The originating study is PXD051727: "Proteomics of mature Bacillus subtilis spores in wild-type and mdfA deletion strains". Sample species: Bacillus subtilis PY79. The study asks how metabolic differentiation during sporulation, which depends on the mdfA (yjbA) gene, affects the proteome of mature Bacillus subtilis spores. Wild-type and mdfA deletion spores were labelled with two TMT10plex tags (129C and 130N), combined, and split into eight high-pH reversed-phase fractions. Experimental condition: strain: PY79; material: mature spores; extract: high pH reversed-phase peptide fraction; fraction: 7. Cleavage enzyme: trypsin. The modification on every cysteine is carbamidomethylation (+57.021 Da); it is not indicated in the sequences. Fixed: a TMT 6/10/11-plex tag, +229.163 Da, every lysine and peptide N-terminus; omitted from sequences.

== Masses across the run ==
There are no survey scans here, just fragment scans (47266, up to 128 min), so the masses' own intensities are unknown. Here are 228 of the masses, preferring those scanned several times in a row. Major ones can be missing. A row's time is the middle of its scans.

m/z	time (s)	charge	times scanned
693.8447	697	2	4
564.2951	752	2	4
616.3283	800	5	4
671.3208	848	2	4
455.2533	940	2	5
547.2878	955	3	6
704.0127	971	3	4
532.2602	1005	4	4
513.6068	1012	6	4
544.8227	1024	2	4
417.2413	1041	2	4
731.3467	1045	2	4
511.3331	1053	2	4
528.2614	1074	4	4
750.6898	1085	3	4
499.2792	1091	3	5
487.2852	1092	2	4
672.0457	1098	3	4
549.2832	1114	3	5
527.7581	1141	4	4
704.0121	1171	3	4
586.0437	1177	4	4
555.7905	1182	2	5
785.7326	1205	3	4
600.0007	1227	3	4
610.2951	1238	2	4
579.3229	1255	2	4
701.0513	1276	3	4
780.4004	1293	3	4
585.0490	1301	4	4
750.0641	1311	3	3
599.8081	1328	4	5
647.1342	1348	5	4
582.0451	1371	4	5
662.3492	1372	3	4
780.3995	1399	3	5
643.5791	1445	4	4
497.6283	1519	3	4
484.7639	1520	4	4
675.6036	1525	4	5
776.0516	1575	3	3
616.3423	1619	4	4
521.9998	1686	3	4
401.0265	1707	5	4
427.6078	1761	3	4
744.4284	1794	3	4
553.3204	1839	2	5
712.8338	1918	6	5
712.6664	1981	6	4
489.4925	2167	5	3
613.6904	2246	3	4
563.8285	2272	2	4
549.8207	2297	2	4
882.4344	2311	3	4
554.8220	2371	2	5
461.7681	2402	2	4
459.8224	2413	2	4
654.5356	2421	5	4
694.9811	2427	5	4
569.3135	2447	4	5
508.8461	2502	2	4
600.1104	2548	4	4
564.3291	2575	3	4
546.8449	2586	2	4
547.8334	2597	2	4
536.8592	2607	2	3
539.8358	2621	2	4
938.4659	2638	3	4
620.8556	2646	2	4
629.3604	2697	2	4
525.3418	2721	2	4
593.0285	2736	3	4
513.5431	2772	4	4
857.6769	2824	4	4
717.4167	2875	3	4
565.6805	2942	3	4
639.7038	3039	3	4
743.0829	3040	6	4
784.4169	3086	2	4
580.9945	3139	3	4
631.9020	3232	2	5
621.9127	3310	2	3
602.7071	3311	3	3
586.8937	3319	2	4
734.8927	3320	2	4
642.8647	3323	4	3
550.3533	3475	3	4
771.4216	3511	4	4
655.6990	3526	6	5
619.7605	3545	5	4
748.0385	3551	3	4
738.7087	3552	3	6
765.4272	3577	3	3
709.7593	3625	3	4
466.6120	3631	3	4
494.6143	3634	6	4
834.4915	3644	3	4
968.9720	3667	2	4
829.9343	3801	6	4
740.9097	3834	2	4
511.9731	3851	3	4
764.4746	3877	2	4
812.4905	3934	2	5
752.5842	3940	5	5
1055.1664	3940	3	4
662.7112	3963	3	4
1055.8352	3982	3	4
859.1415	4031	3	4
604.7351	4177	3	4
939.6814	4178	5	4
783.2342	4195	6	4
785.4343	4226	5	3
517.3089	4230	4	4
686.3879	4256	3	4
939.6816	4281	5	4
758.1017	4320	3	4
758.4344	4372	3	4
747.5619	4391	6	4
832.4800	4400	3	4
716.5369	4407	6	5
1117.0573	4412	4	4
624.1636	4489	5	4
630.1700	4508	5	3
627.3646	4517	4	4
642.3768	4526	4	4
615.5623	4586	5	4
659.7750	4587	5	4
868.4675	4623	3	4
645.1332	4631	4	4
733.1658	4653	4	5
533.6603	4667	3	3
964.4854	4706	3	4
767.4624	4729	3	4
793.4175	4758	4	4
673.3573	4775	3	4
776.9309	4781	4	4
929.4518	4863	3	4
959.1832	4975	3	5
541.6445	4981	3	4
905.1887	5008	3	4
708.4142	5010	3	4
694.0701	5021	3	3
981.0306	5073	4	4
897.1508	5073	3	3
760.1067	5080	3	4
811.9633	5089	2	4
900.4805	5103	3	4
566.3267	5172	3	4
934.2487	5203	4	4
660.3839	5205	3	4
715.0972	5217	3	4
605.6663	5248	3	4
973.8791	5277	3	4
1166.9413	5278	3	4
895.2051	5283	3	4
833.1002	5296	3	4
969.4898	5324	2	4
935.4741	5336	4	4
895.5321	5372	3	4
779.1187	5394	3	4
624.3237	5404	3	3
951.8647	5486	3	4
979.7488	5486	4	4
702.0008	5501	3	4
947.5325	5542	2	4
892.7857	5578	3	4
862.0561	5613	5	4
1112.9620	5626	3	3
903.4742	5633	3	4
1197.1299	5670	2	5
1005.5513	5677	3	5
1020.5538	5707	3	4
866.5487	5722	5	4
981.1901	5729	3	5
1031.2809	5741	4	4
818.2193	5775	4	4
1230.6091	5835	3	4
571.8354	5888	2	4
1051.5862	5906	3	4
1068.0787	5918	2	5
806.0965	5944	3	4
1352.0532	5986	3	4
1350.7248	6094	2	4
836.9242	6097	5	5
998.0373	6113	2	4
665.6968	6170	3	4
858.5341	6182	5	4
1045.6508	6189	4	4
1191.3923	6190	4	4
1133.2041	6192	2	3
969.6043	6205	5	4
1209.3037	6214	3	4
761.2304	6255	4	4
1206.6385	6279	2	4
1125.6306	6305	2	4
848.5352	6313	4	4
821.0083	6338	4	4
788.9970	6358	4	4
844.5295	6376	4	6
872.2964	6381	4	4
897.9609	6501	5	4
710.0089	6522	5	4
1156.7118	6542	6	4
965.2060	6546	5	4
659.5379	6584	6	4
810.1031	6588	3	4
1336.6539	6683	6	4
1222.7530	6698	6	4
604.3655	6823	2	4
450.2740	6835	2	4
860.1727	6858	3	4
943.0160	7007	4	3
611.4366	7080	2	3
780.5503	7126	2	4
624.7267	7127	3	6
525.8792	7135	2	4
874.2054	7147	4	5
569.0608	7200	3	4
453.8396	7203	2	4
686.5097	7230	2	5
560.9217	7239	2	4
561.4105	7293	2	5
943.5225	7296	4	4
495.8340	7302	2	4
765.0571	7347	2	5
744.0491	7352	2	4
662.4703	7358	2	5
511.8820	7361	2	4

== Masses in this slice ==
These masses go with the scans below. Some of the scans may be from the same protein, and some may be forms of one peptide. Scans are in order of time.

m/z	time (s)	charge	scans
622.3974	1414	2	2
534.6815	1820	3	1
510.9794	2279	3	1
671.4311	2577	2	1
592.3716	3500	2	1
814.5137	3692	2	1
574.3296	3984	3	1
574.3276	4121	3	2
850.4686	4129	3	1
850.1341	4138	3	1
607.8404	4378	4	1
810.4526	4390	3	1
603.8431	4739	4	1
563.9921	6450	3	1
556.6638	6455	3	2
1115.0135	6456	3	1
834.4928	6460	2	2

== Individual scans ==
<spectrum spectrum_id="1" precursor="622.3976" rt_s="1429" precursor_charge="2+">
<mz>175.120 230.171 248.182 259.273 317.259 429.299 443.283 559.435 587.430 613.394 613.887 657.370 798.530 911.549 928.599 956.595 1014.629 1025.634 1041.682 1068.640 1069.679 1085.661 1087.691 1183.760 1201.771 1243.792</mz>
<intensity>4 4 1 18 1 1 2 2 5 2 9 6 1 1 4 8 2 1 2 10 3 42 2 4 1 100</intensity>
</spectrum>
Peak annotations:
175.120: y(1) +R
657.370: y(6)
587.430: b(1) +K
798.530: b(3) +PN
443.283: b(4)++ +S
956.595: b(5) +A
1069.679: b(6) +L
559.435: a(1)
928.599: a(5)
1041.682: a(6)
613.394: precursor-H2O++
613.887: precursor-NH3++
1243.792: precursor
230.171: tag ion
Leading candidate: KPNSALR (high)
Protein: Small ribosomal subunit protein uS12 (rpsL, P21472)

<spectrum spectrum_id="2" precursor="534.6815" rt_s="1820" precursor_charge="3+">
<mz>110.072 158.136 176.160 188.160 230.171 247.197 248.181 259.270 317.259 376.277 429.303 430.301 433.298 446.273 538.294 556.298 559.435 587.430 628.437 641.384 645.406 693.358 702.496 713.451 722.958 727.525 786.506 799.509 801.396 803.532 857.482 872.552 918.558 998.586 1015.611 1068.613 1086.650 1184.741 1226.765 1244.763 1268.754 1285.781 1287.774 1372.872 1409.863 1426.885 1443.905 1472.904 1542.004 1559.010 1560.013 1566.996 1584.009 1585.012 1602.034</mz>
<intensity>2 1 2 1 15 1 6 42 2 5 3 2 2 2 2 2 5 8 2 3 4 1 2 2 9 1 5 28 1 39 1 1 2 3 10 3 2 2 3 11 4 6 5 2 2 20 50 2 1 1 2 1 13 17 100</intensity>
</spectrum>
Peak annotations:
376.277: y(1) +K
803.532: y(5)
918.558: y(6) +N(+0.98)
1015.611: y(7) +P
587.430: b(1) +K
799.509: b(3) +PN(+0.98)
1226.765: b(7)
628.437: y(3)-NH3
786.506: y(5)-NH3
998.586: y(7)-NH3
559.435: a(1)
1602.034: precursor
230.171: tag ion
Leading candidate: KPN(+0.98)SALRK (high)
Protein: Small ribosomal subunit protein uS12 (rpsL, P21472)

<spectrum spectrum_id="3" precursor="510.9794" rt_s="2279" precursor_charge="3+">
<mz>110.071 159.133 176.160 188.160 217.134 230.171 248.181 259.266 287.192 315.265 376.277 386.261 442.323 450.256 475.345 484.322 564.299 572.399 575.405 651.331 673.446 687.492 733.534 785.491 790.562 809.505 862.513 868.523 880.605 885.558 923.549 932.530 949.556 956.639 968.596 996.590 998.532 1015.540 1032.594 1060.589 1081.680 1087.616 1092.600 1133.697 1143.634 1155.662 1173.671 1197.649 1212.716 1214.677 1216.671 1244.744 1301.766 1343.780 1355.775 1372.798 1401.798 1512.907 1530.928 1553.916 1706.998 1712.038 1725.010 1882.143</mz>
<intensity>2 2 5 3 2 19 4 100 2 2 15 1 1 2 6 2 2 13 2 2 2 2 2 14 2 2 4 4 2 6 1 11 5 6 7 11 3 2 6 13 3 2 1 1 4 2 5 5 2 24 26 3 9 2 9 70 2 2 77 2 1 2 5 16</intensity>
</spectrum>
Peak annotations:
376.277: y(1) +K
733.534: y(2) +K
880.605: y(3) +F
484.322: y(4)++ +S
1081.680: y(5) +N
1244.744: y(6) +Y
287.192: b(1) +G
450.256: b(2) +Y
564.299: b(3) +N
651.331: b(4) +S
1155.662: b(6) +FK
1530.928: precursor
230.171: tag ion
Leading candidate: GYNSFKK (fairly high)
Protein: Small ribosomal subunit protein uS12 (rpsL, P21472)

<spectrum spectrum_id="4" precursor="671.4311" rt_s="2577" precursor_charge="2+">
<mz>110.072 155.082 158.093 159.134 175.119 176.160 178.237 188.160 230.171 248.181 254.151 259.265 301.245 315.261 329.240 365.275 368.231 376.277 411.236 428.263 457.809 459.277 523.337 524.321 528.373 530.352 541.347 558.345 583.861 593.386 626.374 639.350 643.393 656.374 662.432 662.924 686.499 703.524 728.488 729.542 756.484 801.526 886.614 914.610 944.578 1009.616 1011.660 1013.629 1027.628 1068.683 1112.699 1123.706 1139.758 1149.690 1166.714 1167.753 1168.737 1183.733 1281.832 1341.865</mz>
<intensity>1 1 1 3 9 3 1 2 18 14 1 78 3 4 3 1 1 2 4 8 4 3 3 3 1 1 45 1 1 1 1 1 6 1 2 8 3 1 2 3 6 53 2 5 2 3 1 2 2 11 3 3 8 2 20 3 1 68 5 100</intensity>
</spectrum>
Peak annotations:
175.119: y(1) +R
428.263: y(4) +PGV
541.347: y(5) +L
656.374: y(6) +D
1013.629: y(7) +K
329.240: b(1) +V
686.499: b(2) +K
801.526: b(3) +D
914.610: b(4) +L
457.809: b(4)++
1011.660: b(5) +P
1068.683: b(6) +G
1167.753: b(7) +V
158.093: y(1)-NH3
411.236: y(4)-NH3
524.321: y(5)-NH3
639.350: y(6)-NH3
301.245: a(1)
886.614: a(4)
1139.758: a(7)
662.432: precursor-H2O++
662.924: precursor-NH3++
1341.865: precursor
254.151: int. PGV
230.171: tag ion
Leading candidate: VKDLPGVR (high)
Protein: Small ribosomal subunit protein uS12 (rpsL, P21472)

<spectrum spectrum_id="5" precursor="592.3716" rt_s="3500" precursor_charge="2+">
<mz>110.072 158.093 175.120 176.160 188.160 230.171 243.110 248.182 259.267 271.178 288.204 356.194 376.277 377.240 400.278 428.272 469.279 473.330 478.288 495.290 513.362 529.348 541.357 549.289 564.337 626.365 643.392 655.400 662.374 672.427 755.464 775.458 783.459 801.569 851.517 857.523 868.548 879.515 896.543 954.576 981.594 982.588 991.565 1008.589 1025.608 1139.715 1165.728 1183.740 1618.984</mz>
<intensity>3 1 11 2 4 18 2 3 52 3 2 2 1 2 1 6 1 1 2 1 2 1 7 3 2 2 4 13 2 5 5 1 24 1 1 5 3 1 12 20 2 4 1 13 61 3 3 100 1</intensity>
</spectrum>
Peak annotations:
175.120: y(1) +R
288.204: y(2) +I
529.348: y(4) +QL
643.392: y(5) +N
857.523: y(7) +TI
428.272: b(2) +PT
541.357: b(3) +I
655.400: b(4) +N
783.459: b(5) +Q
896.543: b(6) +L
158.093: y(1)-NH3
271.178: y(2)-NH3
626.365: y(5)-NH3
879.515: b(6)-NH3
400.278: a(2)
513.362: a(3)
755.464: a(5)
868.548: a(6)
1183.740: precursor
356.194: int. INQ
469.279: int. INQL
230.171: tag ion
Leading candidate: PTINQLIR (high)
Protein: Small ribosomal subunit protein uS12 (rpsL, P21472)

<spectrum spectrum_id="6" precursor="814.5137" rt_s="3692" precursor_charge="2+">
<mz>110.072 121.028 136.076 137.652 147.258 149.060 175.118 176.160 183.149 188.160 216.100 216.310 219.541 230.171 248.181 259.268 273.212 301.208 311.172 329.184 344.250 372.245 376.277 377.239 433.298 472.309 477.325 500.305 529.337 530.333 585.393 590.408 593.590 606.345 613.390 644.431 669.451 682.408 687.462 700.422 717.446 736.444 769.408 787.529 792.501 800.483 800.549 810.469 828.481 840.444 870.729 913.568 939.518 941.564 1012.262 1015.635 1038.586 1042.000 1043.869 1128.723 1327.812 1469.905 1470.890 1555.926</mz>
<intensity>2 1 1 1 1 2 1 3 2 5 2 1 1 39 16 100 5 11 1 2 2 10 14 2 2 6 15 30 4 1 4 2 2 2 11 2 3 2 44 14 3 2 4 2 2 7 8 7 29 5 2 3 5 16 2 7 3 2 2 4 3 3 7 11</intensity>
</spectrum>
Peak annotations:
376.277: y(1) +K
477.325: y(2) +T
590.408: y(3) +I
687.462: y(4) +P
800.549: y(5) +L
1015.635: y(7) +SQ
1128.723: y(8) +I
1327.812: y(10) +AQ
301.208: b(1) +A
372.245: b(2) +A
500.305: b(3) +Q
613.390: b(4) +I
700.422: b(5) +S
828.481: b(6) +Q
941.564: b(7) +L
669.451: y(4)-H2O
682.408: b(5)-H2O
810.469: b(6)-H2O
273.212: a(1)
344.250: a(2)
472.309: a(3)
585.393: a(4)
800.483: a(6)
913.568: a(7)
216.100: int. SQ
311.172: int. QIS-H2O
329.184: int. QIS
230.171: tag ion
Leading candidate: AAQISQLPITK (high)
Protein: Uncharacterized zinc-type alcohol dehydrogenase-like protein YjmD (yjmD, O35045)

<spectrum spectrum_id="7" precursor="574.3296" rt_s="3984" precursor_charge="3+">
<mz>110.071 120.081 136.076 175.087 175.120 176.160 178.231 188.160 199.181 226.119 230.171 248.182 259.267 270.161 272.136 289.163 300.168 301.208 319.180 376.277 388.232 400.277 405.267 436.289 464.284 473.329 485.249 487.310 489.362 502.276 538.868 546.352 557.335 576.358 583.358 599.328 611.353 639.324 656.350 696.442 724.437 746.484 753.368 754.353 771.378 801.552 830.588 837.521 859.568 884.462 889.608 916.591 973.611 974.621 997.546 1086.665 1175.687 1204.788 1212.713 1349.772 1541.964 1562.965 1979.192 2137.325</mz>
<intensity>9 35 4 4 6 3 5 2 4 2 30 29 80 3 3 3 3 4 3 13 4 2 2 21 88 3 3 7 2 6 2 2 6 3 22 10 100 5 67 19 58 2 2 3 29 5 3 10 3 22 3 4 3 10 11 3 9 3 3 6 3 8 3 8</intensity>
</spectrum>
Peak annotations:
175.120: y(1) +R
289.163: y(2) +N
388.232: y(3) +V
502.276: y(4) +N
599.328: y(5) +P
300.168: y(5)++
656.350: y(6) +G
771.378: y(7) +N(+0.98)
884.462: y(8) +L
997.546: y(9) +I
464.284: b(2) +PH
611.353: b(3) +F
724.437: b(4) +L
837.521: b(5) +I
272.136: y(2)-NH3
485.249: y(4)-NH3
639.324: y(6)-NH3
754.353: y(7)-NH3
436.289: a(2)
583.358: a(3)
696.442: a(4)
110.071: imm H
120.081: imm F
230.171: tag ion
Leading candidate: PHFLILN(+0.98)GPNVNR (high)
Protein: 3-dehydroquinate dehydratase (yqhS, P54517)

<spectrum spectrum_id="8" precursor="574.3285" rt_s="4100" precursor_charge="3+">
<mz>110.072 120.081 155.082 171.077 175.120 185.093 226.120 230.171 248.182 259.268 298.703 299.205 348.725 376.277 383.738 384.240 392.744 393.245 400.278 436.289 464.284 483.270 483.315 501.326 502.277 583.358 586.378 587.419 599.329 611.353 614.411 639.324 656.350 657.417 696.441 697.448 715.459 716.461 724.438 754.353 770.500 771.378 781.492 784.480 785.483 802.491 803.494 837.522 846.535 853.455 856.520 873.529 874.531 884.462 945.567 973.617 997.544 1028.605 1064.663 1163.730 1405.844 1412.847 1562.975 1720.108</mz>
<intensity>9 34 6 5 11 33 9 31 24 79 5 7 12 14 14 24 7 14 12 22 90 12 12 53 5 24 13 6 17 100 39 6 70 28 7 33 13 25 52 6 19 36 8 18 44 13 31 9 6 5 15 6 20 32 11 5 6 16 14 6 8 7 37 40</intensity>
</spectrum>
Same precursor as scan 7, but 2 min later. Shared peaks include that scan's b(5), y(1), y(4), y(5), y(6), y(7), y(8) and y(9).
Peak annotations:
175.120: y(1) +R
502.277: y(4) +NVN
599.329: y(5) +P
656.350: y(6) +G
771.378: y(7) +N(+0.98)
884.462: y(8) +L
997.544: y(9) +I
464.284: b(2) +PH
611.353: b(3) +F
724.438: b(4) +L
837.522: b(5) +I
639.324: y(6)-NH3
754.353: y(7)-NH3
436.289: a(2)
583.358: a(3)
696.441: a(4)
110.072: imm H
120.081: imm F
230.171: tag ion
Leading candidate: PHFLILN(+0.98)GPNVNR (high)
Protein: 3-dehydroquinate dehydratase (yqhS, P54517)

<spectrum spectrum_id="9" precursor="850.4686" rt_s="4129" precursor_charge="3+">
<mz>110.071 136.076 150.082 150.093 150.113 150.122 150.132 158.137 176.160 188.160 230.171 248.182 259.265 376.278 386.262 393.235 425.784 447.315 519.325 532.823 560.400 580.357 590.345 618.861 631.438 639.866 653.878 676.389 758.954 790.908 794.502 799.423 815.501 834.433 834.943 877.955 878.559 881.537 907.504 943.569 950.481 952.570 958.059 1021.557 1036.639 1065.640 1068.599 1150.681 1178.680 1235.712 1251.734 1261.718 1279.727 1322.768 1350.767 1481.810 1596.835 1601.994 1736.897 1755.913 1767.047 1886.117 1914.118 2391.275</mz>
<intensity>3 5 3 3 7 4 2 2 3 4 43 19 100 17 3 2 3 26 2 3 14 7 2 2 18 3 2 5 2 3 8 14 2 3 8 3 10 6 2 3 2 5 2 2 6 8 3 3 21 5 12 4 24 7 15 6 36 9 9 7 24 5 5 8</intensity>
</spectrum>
Peak annotations:
376.278: y(1) +K
447.315: y(2) +A
560.400: y(3) +I
631.438: y(4) +A
794.502: y(5) +Y
881.537: y(6) +S
952.570: y(7) +A
393.235: b(1) +Y
878.559: b(3) +KQ
532.823: b(4)++ +W
1178.680: b(5) +N
1279.727: b(6) +T
1350.767: b(7) +A
1481.810: b(8) +M
1596.835: b(9) +D
834.433: b(10)++ +A
877.955: b(11)++ +S
1261.718: b(6)-H2O
1736.897: b(11)-H2O
950.481: b(12)-H2O++
1150.681: a(5)
1251.734: a(6)
1322.768: a(7)
136.076: imm Y
230.171: tag ion
Leading candidate: YKQWNTAMDASYAIAK isolated at M+1 (high)
Protein: Uncharacterized protein YtoQ (ytoQ, O34305)

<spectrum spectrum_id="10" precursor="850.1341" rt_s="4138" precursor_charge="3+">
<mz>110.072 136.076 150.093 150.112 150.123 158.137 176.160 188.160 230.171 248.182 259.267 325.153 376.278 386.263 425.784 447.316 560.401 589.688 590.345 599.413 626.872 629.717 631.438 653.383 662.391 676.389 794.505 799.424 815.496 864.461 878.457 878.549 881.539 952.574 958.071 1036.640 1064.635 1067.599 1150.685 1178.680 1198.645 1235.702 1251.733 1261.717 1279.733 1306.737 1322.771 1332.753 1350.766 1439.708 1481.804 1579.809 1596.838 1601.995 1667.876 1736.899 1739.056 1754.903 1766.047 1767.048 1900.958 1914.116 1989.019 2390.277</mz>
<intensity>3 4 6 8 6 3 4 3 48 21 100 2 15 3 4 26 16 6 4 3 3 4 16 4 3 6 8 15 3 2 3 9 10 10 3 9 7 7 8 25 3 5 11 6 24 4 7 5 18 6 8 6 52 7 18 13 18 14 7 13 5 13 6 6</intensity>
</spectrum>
Peak annotations:
376.278: y(1) +K
447.316: y(2) +A
560.401: y(3) +I
631.438: y(4) +A
794.505: y(5) +Y
881.539: y(6) +S
952.574: y(7) +A
1067.599: y(8) +D
1198.645: y(9) +M
878.549: b(3) +YKQ
1064.635: b(4) +W
1178.680: b(5) +N
1279.733: b(6) +T
1350.766: b(7) +A
1481.804: b(8) +M
1596.838: b(9) +D
1667.876: b(10) +A
1754.903: b(11) +S
1989.019: b(13) +YA
1261.717: b(6)-H2O
1332.753: b(7)-H2O
1579.809: b(9)-NH3
1736.899: b(11)-H2O
1900.958: b(12)-NH3
1036.640: a(4)
1150.685: a(5)
1251.733: a(6)
1322.771: a(7)
136.076: imm Y
230.171: tag ion
Leading candidate: YKQWNTAMDASYAIAK (high)
Protein: Uncharacterized protein YtoQ (ytoQ, O34305)

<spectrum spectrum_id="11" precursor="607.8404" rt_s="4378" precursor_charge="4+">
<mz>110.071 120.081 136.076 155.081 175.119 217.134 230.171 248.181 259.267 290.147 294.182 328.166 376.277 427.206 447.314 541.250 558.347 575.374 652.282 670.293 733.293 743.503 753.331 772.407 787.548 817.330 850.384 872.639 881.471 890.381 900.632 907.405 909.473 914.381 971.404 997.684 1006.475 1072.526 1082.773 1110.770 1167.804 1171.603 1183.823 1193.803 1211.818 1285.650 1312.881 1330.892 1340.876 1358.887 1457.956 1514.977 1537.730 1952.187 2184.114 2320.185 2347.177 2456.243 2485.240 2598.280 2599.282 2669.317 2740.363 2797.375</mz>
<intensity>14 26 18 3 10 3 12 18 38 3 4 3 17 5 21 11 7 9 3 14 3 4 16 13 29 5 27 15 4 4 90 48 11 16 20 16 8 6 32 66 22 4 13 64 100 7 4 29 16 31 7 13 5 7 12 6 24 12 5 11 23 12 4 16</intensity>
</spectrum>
Peak annotations:
175.119: y(1) +R
290.147: y(2) +D
427.206: y(3) +H
541.250: y(4) +N
670.293: y(5) +E
817.330: y(6) +M(+15.99)
914.381: y(7) +P
971.404: y(8) +G
787.548: b(3) +SLK
900.632: b(4) +L
997.684: b(5) +P
1110.770: b(6) +I
1211.818: b(7) +T
1358.887: b(8) +F
1457.956: b(9) +V
1514.977: b(10) +G
652.282: y(5)-H2O
753.331: y(6)-CH4SO
850.384: y(7)-CH4SO
907.405: y(8)-CH4SO
1006.475: y(9)-CH4SO
1193.803: b(7)-H2O
1340.876: b(8)-H2O
872.639: a(4)
1082.773: a(6)
1183.823: a(7)
1330.892: a(8)
155.081: int. GP
110.071: imm H
120.081: imm F
230.171: tag ion
Leading candidate: SLKLPITFVGPM(+15.99)ENHDR (high)
Protein: Uncharacterized protein YtoQ (ytoQ, O34305)

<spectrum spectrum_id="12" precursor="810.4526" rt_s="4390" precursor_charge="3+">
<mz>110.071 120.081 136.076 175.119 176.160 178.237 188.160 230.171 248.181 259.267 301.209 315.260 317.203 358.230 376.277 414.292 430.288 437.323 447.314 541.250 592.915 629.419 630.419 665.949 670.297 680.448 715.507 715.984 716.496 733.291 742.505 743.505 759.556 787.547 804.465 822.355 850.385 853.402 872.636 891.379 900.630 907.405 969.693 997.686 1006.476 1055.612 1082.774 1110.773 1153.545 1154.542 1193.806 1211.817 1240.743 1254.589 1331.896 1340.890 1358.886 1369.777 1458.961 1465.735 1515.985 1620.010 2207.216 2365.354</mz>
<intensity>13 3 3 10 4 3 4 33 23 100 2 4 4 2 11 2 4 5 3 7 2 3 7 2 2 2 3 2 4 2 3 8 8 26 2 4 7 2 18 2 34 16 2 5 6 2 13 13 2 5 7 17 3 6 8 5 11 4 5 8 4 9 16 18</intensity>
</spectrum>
Peak annotations:
175.119: y(1) +R
541.250: y(4) +NHD
670.297: y(5) +E
317.203: b(1) +S
430.288: b(2) +L
787.547: b(3) +K
900.630: b(4) +L
997.686: b(5) +P
1110.773: b(6) +I
1211.817: b(7) +T
1358.886: b(8) +F
850.385: y(7)-CH4SO
907.405: y(8)-CH4SO
1006.476: y(9)-CH4SO
1153.545: y(10)-CH4SO
1254.589: y(11)-CH4SO
1193.806: b(7)-H2O
759.556: a(3)
872.636: a(4)
969.693: a(5)
1082.774: a(6)
110.071: imm H
120.081: imm F
230.171: tag ion
1154.542: y(10)-CH4SO isotope
Leading candidate: SLKLPITFVGPM(+15.99)ENHDR isolated at M+1 (high)
Protein: Uncharacterized protein YtoQ (ytoQ, O34305)

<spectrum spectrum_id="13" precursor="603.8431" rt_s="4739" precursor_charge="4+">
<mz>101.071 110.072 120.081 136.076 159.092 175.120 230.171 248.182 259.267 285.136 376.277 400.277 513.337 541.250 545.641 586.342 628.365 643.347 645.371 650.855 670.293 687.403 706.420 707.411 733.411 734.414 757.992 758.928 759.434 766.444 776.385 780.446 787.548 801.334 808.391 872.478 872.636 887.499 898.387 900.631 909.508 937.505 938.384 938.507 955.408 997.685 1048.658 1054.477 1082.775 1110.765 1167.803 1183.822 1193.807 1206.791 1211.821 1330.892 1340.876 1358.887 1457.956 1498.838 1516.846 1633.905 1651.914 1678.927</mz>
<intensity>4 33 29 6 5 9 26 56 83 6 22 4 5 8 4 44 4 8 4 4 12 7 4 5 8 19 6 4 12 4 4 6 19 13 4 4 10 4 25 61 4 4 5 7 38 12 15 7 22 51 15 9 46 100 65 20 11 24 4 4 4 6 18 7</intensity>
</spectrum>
Against scan 11, this peptide measures about 15.99 Da lighter. Recurring here: scan 11's b(5), b(6), b(7), b(8), b(9), y(1), y(4) and y(5). Moved by the same mass: that scan's y(6) to 801.334, y(7) to 898.387, y(8) to 955.408.
Peak annotations:
175.120: y(1) +R
541.250: y(4) +NHD
670.293: y(5) +E
801.334: y(6) +M
898.387: y(7) +P
955.408: y(8) +G
1054.477: y(9) +V
787.548: b(3) +SLK
900.631: b(4) +L
997.685: b(5) +P
1110.765: b(6) +I
1211.821: b(7) +T
1358.887: b(8) +F
1457.956: b(9) +V
757.992: b(10)++ +G
938.384: y(8)-NH3
1193.807: b(7)-H2O
1340.876: b(8)-H2O
872.636: a(4)
1082.775: a(6)
1183.822: a(7)
1330.892: a(8)
110.072: imm H
120.081: imm F
230.171: tag ion
Leading candidate: SLKLPITFVGPMENHDR (high)
Protein: Uncharacterized protein YtoQ (ytoQ, O34305)

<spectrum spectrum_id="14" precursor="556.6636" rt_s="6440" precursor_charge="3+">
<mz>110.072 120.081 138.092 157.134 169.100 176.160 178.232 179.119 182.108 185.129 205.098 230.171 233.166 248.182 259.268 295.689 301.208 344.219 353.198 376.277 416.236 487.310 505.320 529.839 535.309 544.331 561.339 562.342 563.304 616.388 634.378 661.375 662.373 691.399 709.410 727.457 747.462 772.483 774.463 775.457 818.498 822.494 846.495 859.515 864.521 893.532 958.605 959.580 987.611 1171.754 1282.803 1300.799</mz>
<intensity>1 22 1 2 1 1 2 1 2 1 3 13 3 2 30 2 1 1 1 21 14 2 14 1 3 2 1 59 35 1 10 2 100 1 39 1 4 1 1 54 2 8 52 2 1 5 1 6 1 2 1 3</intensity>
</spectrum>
Peak annotations:
376.277: y(1) +K
505.320: y(2) +E
562.342: y(3) +G
709.410: y(4) +F
822.494: y(5) +L
893.532: y(6) +A
301.208: b(1) +A
416.236: b(2) +D
563.304: b(3) +F
662.373: b(4) +V
775.457: b(5) +I
846.495: b(6) +A
959.580: b(7) +L
487.310: y(2)-H2O
544.331: y(3)-H2O
691.399: y(4)-H2O
535.309: a(3)
634.378: a(4)
747.462: a(5)
818.498: a(6)
157.134: int. IA-CO
185.129: int. IA
205.098: int. FG
120.081: imm F
230.171: tag ion
Leading candidate: ADFVIALFGEK (high)
Protein: Uncharacterized protein YtoQ (ytoQ, O34305)

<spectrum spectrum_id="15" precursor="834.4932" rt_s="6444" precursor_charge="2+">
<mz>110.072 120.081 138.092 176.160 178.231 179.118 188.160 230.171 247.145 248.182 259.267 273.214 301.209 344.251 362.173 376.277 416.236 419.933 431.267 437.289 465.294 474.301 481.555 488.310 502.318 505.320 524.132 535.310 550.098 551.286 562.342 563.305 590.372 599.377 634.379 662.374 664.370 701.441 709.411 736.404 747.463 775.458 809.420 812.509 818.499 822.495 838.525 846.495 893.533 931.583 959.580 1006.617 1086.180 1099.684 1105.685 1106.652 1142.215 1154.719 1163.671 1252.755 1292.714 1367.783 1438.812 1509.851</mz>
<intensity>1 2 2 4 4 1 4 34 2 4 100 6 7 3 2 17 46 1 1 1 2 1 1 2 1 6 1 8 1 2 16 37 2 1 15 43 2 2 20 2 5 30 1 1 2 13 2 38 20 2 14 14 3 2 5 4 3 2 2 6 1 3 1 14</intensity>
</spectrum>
The same neutral mass as scan 14, at another charge and at about the same time. Recurring here: that scan's b(6), b(7), y(1), y(2), y(3), y(4), y(5) and y(6).
Peak annotations:
376.277: y(1) +K
505.320: y(2) +E
562.342: y(3) +G
709.411: y(4) +F
822.495: y(5) +L
893.533: y(6) +A
1006.617: y(7) +I
1105.685: y(8) +V
1252.755: y(9) +F
1367.783: y(10) +D
301.209: b(1) +A
416.236: b(2) +D
563.305: b(3) +F
662.374: b(4) +V
775.458: b(5) +I
846.495: b(6) +A
959.580: b(7) +L
1106.652: b(8) +F
1163.671: b(9) +G
1292.714: b(10) +E
273.214: a(1)
535.310: a(3)
634.379: a(4)
747.463: a(5)
818.499: a(6)
931.583: a(7)
247.145: int. FV
362.173: int. DFV
431.267: int. FVIA
120.081: imm F
230.171: tag ion
Leading candidate: ADFVIALFGEK (high)
Protein: Uncharacterized protein YtoQ (ytoQ, O34305)

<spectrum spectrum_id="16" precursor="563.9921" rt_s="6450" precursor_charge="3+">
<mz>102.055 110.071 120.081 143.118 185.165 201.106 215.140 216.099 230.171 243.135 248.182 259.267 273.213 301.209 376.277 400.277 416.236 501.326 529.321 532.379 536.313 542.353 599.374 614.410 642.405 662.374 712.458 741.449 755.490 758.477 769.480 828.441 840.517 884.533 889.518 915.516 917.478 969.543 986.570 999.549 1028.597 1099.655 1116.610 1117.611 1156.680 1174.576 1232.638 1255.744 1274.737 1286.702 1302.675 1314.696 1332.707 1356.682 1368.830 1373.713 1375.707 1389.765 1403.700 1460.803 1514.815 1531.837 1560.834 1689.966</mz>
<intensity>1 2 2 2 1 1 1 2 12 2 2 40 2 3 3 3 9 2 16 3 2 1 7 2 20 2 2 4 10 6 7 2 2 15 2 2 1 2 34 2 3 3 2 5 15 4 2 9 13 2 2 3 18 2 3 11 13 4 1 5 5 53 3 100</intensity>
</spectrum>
Peak annotations: none made
Leading candidate: unassigned

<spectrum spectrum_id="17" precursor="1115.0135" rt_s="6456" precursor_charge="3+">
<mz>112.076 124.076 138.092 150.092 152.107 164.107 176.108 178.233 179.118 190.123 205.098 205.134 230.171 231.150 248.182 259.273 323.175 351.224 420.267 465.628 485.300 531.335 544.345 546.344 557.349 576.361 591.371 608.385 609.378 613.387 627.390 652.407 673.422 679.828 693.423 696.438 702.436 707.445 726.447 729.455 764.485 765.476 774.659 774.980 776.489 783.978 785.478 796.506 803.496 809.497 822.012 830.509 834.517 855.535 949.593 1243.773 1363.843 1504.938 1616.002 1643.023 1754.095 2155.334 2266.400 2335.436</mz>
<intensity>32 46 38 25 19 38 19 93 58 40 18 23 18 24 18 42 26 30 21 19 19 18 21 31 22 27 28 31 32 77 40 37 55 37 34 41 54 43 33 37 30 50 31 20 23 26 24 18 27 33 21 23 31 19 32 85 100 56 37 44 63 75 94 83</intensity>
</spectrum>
Peak annotations: none made
Leading candidate: not identified

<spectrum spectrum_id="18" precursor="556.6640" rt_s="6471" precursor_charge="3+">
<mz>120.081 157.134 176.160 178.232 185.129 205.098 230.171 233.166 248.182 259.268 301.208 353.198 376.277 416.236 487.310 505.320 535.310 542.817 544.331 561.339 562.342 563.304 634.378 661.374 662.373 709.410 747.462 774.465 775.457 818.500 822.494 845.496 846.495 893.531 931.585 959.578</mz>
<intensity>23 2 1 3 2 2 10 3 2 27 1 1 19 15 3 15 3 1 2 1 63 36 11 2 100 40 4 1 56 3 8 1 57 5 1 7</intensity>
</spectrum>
Same precursor as scan 14. Recurring here: scan 14's b(6), b(7), y(1), y(2), y(3), y(4), y(5) and y(6).
Peak annotations:
376.277: y(1) +K
505.320: y(2) +E
562.342: y(3) +G
709.410: y(4) +F
822.494: y(5) +L
893.531: y(6) +A
301.208: b(1) +A
416.236: b(2) +D
563.304: b(3) +F
662.373: b(4) +V
775.457: b(5) +I
846.495: b(6) +A
959.578: b(7) +L
487.310: y(2)-H2O
544.331: y(3)-H2O
535.310: a(3)
634.378: a(4)
747.462: a(5)
818.500: a(6)
931.585: a(7)
157.134: int. IA-CO
185.129: int. IA
205.098: int. FG
120.081: imm F
230.171: tag ion
Leading candidate: ADFVIALFGEK (high)
Protein: Uncharacterized protein YtoQ (ytoQ, O34305)

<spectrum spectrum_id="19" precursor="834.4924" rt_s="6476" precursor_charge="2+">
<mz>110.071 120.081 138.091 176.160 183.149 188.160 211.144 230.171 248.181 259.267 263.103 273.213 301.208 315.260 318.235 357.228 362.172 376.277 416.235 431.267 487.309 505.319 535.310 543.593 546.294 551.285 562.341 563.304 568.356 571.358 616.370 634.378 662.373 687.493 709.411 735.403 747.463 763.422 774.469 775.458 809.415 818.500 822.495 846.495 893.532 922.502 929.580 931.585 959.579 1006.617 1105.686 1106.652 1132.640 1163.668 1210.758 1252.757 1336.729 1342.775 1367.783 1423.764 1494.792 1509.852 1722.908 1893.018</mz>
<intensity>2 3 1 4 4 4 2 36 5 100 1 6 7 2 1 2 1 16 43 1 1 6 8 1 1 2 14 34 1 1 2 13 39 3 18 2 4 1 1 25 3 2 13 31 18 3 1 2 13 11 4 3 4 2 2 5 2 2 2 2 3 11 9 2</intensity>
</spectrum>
Same neutral mass as scan 18, in a different charge state and at about the same time. Shared peaks include scan 18's b(6), b(7), y(1), y(2), y(3), y(4), y(5) and y(6).
Peak annotations:
376.277: y(1) +K
505.319: y(2) +E
562.341: y(3) +G
709.411: y(4) +F
822.495: y(5) +L
893.532: y(6) +A
1006.617: y(7) +I
1105.686: y(8) +V
1252.757: y(9) +F
1367.783: y(10) +D
301.208: b(1) +A
416.235: b(2) +D
563.304: b(3) +F
662.373: b(4) +V
775.458: b(5) +I
846.495: b(6) +A
959.579: b(7) +L
1106.652: b(8) +F
1163.668: b(9) +G
487.309: y(2)-H2O
273.213: a(1)
535.310: a(3)
634.378: a(4)
747.463: a(5)
818.500: a(6)
931.585: a(7)
263.103: int. DF
362.172: int. DFV
431.267: int. FVIA
120.081: imm F
230.171: tag ion
Leading candidate: ADFVIALFGEK (high)
Protein: Uncharacterized protein YtoQ (ytoQ, O34305)

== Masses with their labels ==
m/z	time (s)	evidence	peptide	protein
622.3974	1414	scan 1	KPNSALR	rpsL
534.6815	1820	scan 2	KPN(+0.98)SALRK	rpsL
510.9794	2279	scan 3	GYNSFKK	rpsL
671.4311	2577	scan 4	VKDLPGVR	rpsL
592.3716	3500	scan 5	PTINQLIR	rpsL
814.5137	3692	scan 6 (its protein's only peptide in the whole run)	AAQISQLPITK	yjmD (rests on one peptide)
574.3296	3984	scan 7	PHFLILN(+0.98)GPNVNR	yqhS
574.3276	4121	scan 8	PHFLILN(+0.98)GPNVNR	yqhS
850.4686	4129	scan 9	YKQWNTAMDASYAIAK isolated at M+1	ytoQ
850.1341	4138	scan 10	YKQWNTAMDASYAIAK	ytoQ
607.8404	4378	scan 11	SLKLPITFVGPM(+15.99)ENHDR	ytoQ
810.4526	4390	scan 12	SLKLPITFVGPM(+15.99)ENHDR isolated at M+1	ytoQ
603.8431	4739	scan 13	SLKLPITFVGPMENHDR	ytoQ
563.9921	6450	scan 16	no label	-
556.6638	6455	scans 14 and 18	ADFVIALFGEK	ytoQ
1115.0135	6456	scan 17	no label	-
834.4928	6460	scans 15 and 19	ADFVIALFGEK	ytoQ

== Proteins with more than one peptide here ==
- Scans 1, 2, 3, 4 and 5: 5 peptides of Small ribosomal subunit protein uS12 (rpsL, P21472). These scans cover residues 2-9, 27-33, 57-64 and 100-107 of its 138 residues.
- Scans 9, 10, 11, 12, 13, 14, 15, 18 and 19: 3 peptides of Uncharacterized protein YtoQ (ytoQ, O34305). These scans cover residues 25-41 and 78-104 of its 148 residues.